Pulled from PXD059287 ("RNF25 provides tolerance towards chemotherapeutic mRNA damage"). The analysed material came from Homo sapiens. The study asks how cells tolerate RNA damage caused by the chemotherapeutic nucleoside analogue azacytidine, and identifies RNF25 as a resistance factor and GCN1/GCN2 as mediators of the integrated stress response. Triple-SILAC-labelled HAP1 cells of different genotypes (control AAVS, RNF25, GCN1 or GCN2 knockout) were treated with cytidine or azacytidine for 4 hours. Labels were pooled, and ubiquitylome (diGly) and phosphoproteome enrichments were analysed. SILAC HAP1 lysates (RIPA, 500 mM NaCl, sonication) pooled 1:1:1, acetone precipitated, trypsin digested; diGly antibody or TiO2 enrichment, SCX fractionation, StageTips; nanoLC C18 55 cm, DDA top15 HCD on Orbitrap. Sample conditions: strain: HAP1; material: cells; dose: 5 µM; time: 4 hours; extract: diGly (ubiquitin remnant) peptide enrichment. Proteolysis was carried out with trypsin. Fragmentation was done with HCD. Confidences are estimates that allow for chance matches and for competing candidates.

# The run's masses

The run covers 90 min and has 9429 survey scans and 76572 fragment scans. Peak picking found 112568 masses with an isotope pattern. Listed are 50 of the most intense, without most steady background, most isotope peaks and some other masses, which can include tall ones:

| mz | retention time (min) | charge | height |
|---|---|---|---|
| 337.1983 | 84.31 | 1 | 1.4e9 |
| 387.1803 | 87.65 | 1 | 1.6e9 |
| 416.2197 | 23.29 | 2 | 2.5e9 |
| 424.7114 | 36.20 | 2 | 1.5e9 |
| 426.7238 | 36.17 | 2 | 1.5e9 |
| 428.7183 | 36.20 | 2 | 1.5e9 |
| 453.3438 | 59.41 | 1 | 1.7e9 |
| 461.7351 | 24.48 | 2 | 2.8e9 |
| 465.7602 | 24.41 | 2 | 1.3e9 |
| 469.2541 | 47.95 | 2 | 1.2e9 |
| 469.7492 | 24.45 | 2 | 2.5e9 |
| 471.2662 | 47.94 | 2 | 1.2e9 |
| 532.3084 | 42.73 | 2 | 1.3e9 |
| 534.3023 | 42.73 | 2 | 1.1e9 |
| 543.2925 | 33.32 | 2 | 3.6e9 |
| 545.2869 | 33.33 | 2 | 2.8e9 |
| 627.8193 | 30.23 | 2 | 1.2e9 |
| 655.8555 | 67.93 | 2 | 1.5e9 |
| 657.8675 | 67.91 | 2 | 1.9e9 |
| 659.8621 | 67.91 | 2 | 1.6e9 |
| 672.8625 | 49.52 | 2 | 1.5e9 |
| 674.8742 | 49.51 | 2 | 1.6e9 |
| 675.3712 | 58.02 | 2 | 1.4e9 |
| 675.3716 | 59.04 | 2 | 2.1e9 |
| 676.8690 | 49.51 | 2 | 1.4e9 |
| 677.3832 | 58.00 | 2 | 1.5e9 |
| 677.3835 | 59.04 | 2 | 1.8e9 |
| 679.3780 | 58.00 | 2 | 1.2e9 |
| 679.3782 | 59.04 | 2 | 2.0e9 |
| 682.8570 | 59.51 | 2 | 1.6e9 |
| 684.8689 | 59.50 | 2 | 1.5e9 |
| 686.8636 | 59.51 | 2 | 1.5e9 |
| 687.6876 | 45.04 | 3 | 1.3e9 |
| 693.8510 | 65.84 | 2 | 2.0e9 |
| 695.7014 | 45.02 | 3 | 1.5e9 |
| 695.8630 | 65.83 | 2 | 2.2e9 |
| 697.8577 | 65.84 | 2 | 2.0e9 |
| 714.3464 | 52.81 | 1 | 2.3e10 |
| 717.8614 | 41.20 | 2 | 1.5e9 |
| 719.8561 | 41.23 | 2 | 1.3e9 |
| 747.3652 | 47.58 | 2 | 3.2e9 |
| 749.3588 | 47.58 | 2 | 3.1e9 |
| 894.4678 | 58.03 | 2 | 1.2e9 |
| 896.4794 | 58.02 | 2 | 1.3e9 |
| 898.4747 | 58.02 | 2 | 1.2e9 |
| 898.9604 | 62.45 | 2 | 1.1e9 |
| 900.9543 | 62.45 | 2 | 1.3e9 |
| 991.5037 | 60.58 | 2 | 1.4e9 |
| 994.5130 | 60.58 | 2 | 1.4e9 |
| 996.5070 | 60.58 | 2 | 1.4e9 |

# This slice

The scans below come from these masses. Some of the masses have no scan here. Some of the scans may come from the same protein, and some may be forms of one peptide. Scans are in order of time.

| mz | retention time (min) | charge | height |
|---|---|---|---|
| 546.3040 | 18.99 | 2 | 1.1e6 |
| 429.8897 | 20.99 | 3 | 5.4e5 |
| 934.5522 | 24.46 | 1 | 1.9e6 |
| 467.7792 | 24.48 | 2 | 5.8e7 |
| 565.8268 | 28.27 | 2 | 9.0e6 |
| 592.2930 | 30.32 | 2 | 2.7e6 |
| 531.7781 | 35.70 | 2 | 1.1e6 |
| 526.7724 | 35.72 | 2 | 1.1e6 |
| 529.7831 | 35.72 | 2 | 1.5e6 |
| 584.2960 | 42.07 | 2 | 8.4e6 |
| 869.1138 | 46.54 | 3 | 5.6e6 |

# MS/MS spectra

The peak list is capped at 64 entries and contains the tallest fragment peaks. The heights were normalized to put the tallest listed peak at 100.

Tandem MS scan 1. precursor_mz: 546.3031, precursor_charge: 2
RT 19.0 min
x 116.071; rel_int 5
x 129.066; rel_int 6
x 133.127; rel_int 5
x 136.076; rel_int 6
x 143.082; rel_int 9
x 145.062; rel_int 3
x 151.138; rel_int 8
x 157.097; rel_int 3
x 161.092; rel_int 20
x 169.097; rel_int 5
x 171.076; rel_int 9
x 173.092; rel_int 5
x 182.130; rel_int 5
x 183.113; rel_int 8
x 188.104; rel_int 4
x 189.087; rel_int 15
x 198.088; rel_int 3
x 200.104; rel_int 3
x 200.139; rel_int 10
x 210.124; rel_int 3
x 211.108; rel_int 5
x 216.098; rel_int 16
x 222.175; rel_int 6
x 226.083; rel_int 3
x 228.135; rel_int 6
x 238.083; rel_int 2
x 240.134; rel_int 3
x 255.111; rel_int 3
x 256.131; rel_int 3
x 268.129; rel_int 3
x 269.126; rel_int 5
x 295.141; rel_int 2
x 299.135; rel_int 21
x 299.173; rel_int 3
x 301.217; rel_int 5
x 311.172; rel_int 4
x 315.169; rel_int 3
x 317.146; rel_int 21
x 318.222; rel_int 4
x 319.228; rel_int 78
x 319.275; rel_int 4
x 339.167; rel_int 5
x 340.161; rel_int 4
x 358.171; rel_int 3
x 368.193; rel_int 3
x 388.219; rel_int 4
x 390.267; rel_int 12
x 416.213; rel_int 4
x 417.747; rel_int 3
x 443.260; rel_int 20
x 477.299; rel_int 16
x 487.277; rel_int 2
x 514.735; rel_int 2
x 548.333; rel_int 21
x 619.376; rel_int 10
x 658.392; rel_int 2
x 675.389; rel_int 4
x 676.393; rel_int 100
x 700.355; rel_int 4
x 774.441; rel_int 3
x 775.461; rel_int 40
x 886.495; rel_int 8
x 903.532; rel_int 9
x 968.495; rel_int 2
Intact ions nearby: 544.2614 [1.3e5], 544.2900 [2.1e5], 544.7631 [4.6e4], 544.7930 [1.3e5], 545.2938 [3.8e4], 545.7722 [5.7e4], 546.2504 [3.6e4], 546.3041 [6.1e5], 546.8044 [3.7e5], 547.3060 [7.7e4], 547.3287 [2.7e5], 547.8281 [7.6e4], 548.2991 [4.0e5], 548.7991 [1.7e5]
Interpreted peaks: y8+ at 676.393, y3+ at 319.228, y9+ at 775.461, b3-H2O+ at 299.135, y6+ at 548.333, b3+ at 317.146, a2+ at 161.092, y10-H2O++ at 443.260, y5+ at 477.299, int SQ at 216.098, b2+ at 189.087, y4+ at 390.267, int QV-CO at 200.139, y7+ at 619.376, b2-H2O+ at 171.076, y10+ at 903.532, int AA at 143.082, y1+ at 151.138, y10-NH3+ at 886.495, int GA at 129.066, int QV at 228.135, y2+ at 222.175, y1-H2O+ at 133.127, y3-H2O+ at 301.217, int AP at 169.097, a4+ at 388.219, b4+ at 416.213, int SQ-CO at 188.104, int SQV at 315.169, int GAA at 200.104, int SQ-H2O at 198.088, int SAP at 256.131, int APA at 240.134, int VG at 157.097, int VGAA at 299.173, y8-H2O+ at 658.392
Call: TSQVGAASAPAK[Label:2H(4)]
P(correct): 99%
From: Treacle protein (TCOF1, Q13428)

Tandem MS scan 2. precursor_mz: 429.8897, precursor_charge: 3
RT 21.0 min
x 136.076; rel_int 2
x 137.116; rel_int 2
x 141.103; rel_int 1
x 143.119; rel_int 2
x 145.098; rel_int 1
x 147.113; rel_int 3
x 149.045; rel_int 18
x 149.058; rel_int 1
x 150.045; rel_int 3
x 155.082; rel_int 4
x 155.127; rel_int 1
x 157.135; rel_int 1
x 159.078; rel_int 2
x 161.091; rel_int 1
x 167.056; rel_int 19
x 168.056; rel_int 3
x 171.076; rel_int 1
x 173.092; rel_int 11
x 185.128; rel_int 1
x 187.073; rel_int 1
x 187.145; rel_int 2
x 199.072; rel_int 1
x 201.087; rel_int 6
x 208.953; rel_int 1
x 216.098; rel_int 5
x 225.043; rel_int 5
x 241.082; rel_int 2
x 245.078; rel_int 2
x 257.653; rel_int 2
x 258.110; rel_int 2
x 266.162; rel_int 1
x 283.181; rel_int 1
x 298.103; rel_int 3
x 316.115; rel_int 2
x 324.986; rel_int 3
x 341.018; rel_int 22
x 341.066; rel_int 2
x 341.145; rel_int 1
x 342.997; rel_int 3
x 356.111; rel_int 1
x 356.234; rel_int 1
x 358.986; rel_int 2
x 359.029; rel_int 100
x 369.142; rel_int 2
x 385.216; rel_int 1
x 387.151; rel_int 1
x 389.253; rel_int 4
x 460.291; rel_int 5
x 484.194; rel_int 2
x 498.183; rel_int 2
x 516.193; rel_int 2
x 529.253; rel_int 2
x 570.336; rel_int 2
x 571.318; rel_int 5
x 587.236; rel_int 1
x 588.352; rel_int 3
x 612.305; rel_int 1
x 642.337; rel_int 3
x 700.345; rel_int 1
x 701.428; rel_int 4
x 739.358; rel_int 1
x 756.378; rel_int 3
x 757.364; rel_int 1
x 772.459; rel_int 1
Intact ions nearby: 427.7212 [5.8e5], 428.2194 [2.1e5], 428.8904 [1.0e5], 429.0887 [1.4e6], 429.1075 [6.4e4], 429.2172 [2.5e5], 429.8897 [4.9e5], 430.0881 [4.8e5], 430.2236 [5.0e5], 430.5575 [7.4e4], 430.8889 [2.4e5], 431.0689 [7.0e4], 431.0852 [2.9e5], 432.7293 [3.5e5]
Interpreted peaks: a2+ at 173.092, b2+ at 201.087, y3+ at 460.291, y4-NH3+ at 571.318, y2+ at 389.253, y5+ at 701.428, y4+ at 588.352, y1+ at 147.113, b5+ at 516.193, b5-H2O+ at 498.183, y4-H2O+ at 570.336, y6+ at 772.459, b6+ at 587.236
Call: AEEDAALQAK[GG]K
P(correct): 95%
From: Treacle protein (TCOF1, Q13428)

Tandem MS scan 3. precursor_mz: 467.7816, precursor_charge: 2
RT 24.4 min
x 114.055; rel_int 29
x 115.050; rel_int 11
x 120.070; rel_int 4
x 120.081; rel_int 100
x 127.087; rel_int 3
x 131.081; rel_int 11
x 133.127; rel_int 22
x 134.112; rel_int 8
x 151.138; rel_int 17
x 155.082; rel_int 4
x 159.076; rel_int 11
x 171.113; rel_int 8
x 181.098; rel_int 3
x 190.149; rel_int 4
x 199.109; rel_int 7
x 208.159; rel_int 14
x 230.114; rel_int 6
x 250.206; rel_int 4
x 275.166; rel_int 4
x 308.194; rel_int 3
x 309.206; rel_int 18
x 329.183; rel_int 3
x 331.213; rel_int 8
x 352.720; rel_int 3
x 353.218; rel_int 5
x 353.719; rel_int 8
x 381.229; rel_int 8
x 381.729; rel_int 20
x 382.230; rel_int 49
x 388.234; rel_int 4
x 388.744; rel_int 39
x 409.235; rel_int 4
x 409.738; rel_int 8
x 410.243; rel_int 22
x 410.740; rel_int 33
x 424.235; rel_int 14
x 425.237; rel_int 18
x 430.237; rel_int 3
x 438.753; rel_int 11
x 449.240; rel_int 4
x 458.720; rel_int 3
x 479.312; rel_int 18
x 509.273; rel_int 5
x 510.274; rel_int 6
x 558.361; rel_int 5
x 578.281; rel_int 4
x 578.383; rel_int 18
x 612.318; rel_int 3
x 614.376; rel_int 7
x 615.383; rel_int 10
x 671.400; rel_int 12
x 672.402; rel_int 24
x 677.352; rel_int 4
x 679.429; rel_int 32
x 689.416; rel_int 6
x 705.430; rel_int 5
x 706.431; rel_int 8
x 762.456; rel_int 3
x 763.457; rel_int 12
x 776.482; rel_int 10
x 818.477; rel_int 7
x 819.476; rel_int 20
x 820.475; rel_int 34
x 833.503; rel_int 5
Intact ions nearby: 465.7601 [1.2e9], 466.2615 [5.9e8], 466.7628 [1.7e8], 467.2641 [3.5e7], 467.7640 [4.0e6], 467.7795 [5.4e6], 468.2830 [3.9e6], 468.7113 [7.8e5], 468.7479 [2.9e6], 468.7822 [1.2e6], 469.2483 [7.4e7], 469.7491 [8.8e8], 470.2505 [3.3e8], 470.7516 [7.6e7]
Interpreted peaks: y7++ at 388.744, y6+ at 679.429, y1-H2O+ at 133.127, y5+ at 578.383, y4+ at 479.312, y1+ at 151.138, b2+ at 159.076, a2+ at 131.081, y7+ at 776.482, y1-NH3+ at 134.112, y6-H2O++ at 331.213, y8+ at 833.503, y2+ at 250.206, int VTQ at 329.183
Call: TGPTVTQVK[Label:2H(4)]
P(correct): 99%
From: Treacle protein (TCOF1, Q13428)

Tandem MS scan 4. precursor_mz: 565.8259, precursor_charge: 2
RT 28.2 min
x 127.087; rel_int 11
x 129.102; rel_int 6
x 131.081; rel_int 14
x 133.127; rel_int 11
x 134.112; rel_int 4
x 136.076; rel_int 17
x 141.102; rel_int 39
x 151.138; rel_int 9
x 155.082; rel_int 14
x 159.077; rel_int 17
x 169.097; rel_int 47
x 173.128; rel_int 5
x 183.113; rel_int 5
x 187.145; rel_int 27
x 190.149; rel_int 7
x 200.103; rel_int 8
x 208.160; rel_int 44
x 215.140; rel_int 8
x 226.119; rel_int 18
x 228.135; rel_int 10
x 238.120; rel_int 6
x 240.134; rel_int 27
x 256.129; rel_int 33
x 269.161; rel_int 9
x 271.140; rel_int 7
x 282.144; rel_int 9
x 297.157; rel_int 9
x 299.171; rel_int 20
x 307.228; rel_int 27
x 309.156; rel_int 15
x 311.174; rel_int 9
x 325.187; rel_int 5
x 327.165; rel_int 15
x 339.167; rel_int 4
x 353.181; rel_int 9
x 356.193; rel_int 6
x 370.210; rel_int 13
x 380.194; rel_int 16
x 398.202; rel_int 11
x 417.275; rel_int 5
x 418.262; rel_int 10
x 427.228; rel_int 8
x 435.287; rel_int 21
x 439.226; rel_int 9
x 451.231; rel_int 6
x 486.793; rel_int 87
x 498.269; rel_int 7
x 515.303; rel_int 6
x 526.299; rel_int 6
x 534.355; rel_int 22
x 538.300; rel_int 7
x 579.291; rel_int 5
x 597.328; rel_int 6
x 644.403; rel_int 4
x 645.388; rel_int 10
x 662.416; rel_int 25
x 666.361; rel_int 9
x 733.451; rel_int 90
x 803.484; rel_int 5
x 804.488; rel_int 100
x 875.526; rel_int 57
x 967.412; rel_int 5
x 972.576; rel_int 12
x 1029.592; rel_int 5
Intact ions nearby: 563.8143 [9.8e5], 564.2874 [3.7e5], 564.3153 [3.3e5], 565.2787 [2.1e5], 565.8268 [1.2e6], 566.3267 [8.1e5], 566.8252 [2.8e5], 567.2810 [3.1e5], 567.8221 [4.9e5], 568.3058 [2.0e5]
Interpreted peaks: y8+ at 804.488, y7+ at 733.451, y10++ at 486.793, y9+ at 875.526, int PA at 169.097, y2+ at 208.160, int PA-CO at 141.102, b3+ at 256.129, int PAA at 240.134, y3+ at 307.228, y6+ at 662.416, y5+ at 534.355, y4+ at 435.287, a4+ at 299.171, int GPA at 226.119, b2+ at 159.077, b5-H2O+ at 380.194, b4-H2O+ at 309.156, b4+ at 327.165, a2+ at 131.081, int GP at 155.082, a5+ at 370.210, y10+ at 972.576, b5+ at 398.202, y1-H2O+ at 133.127, int GP-CO at 127.087, y4-NH3+ at 418.262, a3+ at 228.135, y6-NH3+ at 645.388, int GPAA at 297.157, y1+ at 151.138, int PAAA at 311.174, int AQ at 200.103, int AQVQ at 427.228, int AAQ at 271.140, int PAAAQV at 538.300, y2-H2O+ at 190.149, b3-H2O+ at 238.120, y11++ at 515.303, int QVQ at 356.193, b6-H2O+ at 451.231, y4-H2O+ at 417.275, b7-H2O+ at 579.291, y11+ at 1029.592, y1-NH3+ at 134.112
Call: TGPAAAQVQVGK[Label:2H(4)]
P(correct): 99%
From: Treacle protein (TCOF1, Q13428)

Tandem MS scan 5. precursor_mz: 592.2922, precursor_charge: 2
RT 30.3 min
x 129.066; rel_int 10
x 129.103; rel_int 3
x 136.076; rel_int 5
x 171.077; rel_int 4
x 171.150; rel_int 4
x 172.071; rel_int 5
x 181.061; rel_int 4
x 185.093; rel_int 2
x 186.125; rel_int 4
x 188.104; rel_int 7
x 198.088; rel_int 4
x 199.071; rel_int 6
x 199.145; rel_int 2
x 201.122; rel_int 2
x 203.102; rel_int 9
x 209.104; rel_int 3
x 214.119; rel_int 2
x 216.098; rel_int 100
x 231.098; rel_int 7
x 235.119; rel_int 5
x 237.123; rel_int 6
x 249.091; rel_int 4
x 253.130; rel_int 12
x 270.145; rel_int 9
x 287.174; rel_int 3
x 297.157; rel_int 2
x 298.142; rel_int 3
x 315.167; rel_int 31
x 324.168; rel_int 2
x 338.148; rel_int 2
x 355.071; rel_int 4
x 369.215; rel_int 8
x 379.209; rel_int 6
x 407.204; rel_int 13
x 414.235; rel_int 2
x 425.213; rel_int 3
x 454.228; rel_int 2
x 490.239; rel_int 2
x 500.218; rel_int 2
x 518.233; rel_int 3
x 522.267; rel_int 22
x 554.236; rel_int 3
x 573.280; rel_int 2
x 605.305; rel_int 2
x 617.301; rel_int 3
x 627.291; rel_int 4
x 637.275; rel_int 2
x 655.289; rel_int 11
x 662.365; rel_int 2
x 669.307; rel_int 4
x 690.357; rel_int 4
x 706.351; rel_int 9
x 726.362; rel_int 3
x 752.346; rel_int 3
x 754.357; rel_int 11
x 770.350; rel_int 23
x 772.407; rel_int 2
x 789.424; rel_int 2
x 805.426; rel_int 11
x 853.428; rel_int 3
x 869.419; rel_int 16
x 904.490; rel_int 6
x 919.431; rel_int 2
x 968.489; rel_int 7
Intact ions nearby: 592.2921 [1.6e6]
Interpreted peaks: b2+ at 216.098, b3+ at 315.167, y7+ at 770.350, y5+ at 522.267, y8+ at 869.419, y4-H2O+ at 407.204, y2+ at 253.130, y8-CH4SO+ at 805.426, int PTA at 270.145, y7-CH4SO+ at 706.351, y9+ at 968.489, a2+ at 188.104, y9-CH4SO+ at 904.490, b2-NH3+ at 199.071, y2-H2O+ at 235.119, int VV-CO at 171.150, int NV-CO at 186.125, int TM[Oxidation] at 249.091, y6+ at 669.307, b2-H2O+ at 198.088, y4+ at 425.213, a3+ at 287.174, y7-H2O+ at 752.346, b3-NH3+ at 298.142, int AH at 209.104, int VT at 201.122, b4+ at 414.235, int NV at 214.119, y6-CH4SO+ at 605.305, b3-H2O+ at 297.157, y3+ at 324.168, int VV at 199.145
Call: TNVVTM[Oxidation]PTAHP
P(correct): 99%
From: Treacle protein (TCOF1, Q13428)

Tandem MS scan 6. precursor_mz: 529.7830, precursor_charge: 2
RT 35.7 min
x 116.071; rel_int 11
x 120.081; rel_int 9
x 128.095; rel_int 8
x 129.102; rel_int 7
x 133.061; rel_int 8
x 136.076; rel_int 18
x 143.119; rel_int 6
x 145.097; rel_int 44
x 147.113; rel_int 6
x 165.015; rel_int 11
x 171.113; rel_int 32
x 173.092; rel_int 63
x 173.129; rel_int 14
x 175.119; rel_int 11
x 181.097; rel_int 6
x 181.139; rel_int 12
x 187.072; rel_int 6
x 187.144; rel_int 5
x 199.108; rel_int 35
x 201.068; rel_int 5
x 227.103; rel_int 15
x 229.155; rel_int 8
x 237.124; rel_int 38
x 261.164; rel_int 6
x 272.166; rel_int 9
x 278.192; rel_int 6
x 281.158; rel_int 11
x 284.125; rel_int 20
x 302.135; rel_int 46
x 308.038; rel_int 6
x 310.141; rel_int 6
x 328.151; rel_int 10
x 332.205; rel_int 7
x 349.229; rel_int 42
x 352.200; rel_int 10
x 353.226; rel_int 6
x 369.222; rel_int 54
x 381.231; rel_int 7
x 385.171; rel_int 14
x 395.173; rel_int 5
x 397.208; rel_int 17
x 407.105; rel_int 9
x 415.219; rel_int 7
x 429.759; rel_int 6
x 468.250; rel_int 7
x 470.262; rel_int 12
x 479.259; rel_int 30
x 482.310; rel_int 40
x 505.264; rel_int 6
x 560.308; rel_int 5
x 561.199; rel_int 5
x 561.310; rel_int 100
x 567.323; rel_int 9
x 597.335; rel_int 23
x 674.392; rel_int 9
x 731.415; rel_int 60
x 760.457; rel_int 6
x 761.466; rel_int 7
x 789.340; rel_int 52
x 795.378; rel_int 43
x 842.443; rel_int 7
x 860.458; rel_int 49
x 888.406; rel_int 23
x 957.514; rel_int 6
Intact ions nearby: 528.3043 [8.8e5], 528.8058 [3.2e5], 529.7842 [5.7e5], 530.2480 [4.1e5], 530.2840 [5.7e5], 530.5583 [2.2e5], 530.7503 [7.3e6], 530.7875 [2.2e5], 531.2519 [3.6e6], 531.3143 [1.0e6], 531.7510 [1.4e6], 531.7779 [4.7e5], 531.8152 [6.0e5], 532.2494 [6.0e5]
Interpreted peaks: y5+ at 561.310, y7+ at 731.415, y8+ at 860.458, y3+ at 349.229, b2+ at 199.108, a2+ at 171.113, y9++ at 479.259, int PEG at 284.125, int PEGL at 397.208, b4+ at 385.171, y1+ at 181.139, y5++ at 281.158, b3+ at 328.151, y6+ at 674.392, y3-NH3+ at 332.205, y8-H2O+ at 842.443, y2-NH3+ at 261.164, y9+ at 957.514, y2+ at 278.192, b2-H2O+ at 181.097, b3-H2O+ at 310.141
Call: TPEGLPDAPR[Label:13C(6)]
P(correct): 99%
From: Sortilin-related receptor (SORL1, Q92673)

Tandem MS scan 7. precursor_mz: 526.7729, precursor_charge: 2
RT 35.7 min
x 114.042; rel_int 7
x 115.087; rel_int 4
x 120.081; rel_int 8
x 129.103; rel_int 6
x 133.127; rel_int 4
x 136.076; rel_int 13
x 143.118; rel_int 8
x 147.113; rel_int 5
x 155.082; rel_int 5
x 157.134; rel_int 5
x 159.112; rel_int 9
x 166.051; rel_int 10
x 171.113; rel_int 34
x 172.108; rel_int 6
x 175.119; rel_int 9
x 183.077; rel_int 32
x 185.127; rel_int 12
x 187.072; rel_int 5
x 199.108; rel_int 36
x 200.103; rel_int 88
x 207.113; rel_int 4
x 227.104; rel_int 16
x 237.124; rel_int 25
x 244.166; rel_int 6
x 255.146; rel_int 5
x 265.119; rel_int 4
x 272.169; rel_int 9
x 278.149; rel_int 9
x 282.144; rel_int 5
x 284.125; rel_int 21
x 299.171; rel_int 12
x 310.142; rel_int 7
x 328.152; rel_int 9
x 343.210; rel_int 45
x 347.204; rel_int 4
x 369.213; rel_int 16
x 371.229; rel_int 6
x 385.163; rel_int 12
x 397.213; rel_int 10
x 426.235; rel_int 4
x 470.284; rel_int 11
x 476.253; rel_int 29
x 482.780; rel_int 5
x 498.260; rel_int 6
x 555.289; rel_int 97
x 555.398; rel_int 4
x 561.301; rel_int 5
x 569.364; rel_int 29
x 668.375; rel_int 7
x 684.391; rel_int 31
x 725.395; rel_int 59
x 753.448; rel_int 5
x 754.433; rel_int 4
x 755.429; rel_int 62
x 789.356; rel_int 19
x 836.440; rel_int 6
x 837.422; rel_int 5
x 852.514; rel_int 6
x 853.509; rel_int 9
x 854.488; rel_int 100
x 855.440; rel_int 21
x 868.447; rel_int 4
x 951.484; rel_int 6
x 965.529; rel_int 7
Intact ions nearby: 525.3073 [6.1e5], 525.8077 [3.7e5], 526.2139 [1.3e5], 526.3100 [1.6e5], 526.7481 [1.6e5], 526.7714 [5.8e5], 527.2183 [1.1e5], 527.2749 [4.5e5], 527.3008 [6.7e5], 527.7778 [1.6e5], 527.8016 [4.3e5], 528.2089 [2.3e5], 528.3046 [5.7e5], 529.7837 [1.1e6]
Relative to scan 6, this peptide measures about 6.02 Da lighter. Recurring here: scan 6's b2+ and b3+. Moved by the same mass, divided by the ion's charge: scan 6's y1+ to 175.119, y2+ to 272.169, y3+ to 343.210, y5+ to 555.289, y5++ to 278.149.
Interpreted peaks: y5+ at 555.289, y7+ at 725.395, y3+ at 343.210, b2+ at 199.108, a2+ at 171.113, y9++ at 476.253, int PEG at 284.125, b3+ at 328.152, y2+ at 272.169, y1+ at 175.119, y5++ at 278.149, y6+ at 668.375, b3-H2O+ at 310.142, y8-H2O+ at 836.440, b5+ at 498.260, y9+ at 951.484, y2-NH3+ at 255.146, y8-NH3+ at 837.422
Call: TPEGLPDAPR
P(correct): 99%
From: Sortilin-related receptor (SORL1, Q92673)

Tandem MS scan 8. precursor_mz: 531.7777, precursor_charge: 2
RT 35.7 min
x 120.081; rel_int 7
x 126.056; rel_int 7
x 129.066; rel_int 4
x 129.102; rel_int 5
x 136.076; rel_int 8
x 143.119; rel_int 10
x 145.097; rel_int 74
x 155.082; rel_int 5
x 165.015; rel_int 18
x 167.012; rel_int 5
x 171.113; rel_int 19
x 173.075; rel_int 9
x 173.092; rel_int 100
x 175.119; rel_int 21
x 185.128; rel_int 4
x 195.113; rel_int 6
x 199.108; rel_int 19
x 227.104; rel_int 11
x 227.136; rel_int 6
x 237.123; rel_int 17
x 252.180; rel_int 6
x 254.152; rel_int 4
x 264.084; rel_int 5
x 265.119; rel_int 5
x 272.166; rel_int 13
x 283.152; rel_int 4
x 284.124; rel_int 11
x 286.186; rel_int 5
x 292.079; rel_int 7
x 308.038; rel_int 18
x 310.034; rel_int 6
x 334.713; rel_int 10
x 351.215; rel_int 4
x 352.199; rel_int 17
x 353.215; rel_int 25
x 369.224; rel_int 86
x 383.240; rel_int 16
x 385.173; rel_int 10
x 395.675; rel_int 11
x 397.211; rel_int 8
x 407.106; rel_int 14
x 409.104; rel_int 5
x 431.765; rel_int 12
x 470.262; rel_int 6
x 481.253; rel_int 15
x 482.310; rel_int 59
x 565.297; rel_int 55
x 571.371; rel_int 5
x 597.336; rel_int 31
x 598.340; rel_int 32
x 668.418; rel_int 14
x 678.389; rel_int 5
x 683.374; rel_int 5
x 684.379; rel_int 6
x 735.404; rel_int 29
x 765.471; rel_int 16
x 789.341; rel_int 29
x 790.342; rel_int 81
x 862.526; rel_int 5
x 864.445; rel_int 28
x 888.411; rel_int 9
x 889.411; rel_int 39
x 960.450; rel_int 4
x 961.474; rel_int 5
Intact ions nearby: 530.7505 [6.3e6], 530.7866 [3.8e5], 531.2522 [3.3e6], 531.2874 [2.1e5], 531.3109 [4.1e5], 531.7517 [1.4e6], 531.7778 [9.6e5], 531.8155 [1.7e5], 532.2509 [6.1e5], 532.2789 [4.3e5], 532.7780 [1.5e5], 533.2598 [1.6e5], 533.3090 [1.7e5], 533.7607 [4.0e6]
Against scan 7, the neutral mass is about 10.01 Da heavier. The peaks in common include scan 7's b2+. Moved by the same mass, divided by the ion's charge: that scan's y1+ to 185.128, y3+ to 353.215, y5+ to 565.297, y5++ to 283.152, y6+ to 678.389.
Interpreted peaks: y5+ at 565.297, y7+ at 735.404, y8+ at 864.445, y3+ at 353.215, b2+ at 199.108, a2+ at 171.113, y9++ at 481.253, b4+ at 385.173, y6+ at 678.389, y5++ at 283.152, y1+ at 185.128
Call: TPEGLPDAPR[Label:13C(6)15N(4)]
P(correct): 99%
From: Sortilin-related receptor (SORL1, Q92673)

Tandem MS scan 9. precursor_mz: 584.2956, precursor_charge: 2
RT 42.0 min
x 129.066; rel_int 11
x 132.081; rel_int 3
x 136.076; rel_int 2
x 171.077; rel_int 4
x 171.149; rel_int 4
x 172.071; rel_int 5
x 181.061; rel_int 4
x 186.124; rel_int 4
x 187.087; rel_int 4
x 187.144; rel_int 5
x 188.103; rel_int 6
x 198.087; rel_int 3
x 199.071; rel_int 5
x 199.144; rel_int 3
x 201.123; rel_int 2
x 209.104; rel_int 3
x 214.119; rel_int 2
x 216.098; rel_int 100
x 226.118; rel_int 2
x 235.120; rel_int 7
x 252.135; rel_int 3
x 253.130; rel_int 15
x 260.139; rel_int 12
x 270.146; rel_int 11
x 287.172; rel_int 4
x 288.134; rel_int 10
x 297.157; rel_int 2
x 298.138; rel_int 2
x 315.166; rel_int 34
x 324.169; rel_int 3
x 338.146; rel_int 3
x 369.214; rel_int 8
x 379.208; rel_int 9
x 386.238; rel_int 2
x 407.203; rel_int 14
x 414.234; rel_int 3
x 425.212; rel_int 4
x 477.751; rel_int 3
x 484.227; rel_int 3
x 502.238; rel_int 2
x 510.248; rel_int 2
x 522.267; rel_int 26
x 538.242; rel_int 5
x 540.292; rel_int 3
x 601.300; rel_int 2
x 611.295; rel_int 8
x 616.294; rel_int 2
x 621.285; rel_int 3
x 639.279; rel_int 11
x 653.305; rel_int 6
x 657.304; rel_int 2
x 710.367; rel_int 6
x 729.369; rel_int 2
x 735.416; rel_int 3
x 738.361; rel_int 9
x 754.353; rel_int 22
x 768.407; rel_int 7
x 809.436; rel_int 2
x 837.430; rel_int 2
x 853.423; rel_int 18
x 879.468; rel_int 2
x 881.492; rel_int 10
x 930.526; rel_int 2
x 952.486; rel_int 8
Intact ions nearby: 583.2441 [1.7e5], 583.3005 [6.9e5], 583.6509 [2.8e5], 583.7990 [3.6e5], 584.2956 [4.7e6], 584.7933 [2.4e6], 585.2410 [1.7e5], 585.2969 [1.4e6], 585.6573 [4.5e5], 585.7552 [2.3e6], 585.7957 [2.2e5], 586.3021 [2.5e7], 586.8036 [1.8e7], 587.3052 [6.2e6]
Against scan 5, this peptide measures about 15.99 Da lighter. The peaks in common include scan 5's b2+, b3+, b4+, y2+, y3+, y4+ and y5+. Moved by the same mass: that scan's y6+ to 653.305, y7+ to 754.353, y8+ to 853.423, y9+ to 952.486.
Interpreted peaks: b2+ at 216.098, b3+ at 315.166, y5+ at 522.267, y7+ at 754.353, y8+ at 853.423, y2+ at 253.130, y4-H2O+ at 407.203, int PTA at 270.146, y9+ at 952.486, y2-H2O+ at 235.120, y6+ at 653.305, a2+ at 188.103, b2-NH3+ at 199.071, a3+ at 287.172, int NV-CO at 186.124, int VV-CO at 171.149, y4+ at 425.212, b4+ at 414.234, b2-H2O+ at 198.087, int VV at 199.144, y3+ at 324.169, int AH at 209.104, int PTA-H2O at 252.135, b3-NH3+ at 298.138, int VT at 201.123, int NV at 214.119, b3-H2O+ at 297.157, a4+ at 386.238
Call: TNVVTMPTAHP
P(correct): 99%
From: Treacle protein (TCOF1, Q13428)

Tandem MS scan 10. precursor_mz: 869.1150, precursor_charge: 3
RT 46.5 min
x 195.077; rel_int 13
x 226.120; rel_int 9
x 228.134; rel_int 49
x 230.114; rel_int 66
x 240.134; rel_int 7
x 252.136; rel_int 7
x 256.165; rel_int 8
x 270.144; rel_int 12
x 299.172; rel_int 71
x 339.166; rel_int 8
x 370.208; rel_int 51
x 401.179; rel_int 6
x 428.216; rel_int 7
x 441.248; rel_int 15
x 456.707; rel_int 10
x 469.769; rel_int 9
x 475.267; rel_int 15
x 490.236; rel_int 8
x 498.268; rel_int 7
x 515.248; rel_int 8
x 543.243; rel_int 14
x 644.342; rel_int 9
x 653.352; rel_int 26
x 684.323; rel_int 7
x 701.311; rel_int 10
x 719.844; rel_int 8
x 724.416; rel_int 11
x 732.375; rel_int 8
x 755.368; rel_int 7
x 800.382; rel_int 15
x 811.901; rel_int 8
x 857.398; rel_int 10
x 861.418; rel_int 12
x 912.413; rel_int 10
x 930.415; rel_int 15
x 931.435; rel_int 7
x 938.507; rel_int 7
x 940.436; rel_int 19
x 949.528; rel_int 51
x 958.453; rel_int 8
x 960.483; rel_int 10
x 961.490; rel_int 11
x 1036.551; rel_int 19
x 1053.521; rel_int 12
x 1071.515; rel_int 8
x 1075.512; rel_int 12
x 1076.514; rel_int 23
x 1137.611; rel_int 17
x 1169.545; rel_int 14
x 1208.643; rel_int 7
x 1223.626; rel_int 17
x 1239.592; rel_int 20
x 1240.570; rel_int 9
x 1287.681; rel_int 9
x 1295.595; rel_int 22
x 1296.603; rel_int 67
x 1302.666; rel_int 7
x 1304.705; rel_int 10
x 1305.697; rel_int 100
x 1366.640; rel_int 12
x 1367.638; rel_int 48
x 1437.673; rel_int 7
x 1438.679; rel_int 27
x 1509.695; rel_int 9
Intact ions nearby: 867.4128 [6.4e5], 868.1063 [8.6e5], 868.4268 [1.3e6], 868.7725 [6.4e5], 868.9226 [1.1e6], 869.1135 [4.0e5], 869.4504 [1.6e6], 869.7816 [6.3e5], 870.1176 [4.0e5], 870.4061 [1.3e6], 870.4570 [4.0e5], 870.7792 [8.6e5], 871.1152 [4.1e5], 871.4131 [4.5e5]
Interpreted peaks: y13+ at 1305.697, a3+ at 299.172, b2+ at 230.114, y9+ at 949.528, int AVG at 228.134, y13++ at 653.352, y10+ at 1036.551, y11+ at 1137.611, b10+ at 930.415, y9++ at 475.267, int PSSGVD at 543.243, b13-H2O+ at 1169.545, int PAT at 270.144, y7+ at 724.416, b10-H2O+ at 912.413, y13-H2O+ at 1287.681, y13-H2O++ at 644.342, y12+ at 1208.643, int PAT-H2O at 252.136, int PSSGV at 428.216
Call: TQPSSGVDSAVGTLPATSPQSTSVQAK[Label:2H(4)]
P(correct): 90%
From: Treacle protein (TCOF1, Q13428)

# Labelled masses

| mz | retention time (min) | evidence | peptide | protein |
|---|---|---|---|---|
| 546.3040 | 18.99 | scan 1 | TSQVGAASAPAK[Label:2H(4)] | TCOF1 |
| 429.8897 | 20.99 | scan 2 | AEEDAALQAK[GG]K | TCOF1 |
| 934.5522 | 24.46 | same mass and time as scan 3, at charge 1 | TGPTVTQVK[Label:2H(4)] | TCOF1 |
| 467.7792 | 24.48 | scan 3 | TGPTVTQVK[Label:2H(4)] | TCOF1 |
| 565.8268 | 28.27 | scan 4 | TGPAAAQVQVGK[Label:2H(4)] | TCOF1 |
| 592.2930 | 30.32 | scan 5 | TNVVTM[Oxidation]PTAHP | TCOF1 |
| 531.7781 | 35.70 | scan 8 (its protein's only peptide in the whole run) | TPEGLPDAPR[Label:13C(6)15N(4)] | SORL1 (rests on one peptide) |
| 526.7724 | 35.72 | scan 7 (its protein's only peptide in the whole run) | TPEGLPDAPR | SORL1 (rests on one peptide) |
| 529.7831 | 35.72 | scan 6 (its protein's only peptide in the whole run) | TPEGLPDAPR[Label:13C(6)] | SORL1 (rests on one peptide) |
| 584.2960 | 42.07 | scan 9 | TNVVTMPTAHP | TCOF1 |
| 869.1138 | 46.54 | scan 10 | TQPSSGVDSAVGTLPATSPQSTSVQAK[Label:2H(4)] | TCOF1 |

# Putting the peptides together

- Scans 1, 2, 3, 4, 5, 9 and 10: 6 peptides of Treacle protein (TCOF1, Q13428). These scans cover residues 65-75, 368-379, 459-470, 747-755, 1019-1029 and 1094-1120 of its 1488 residues.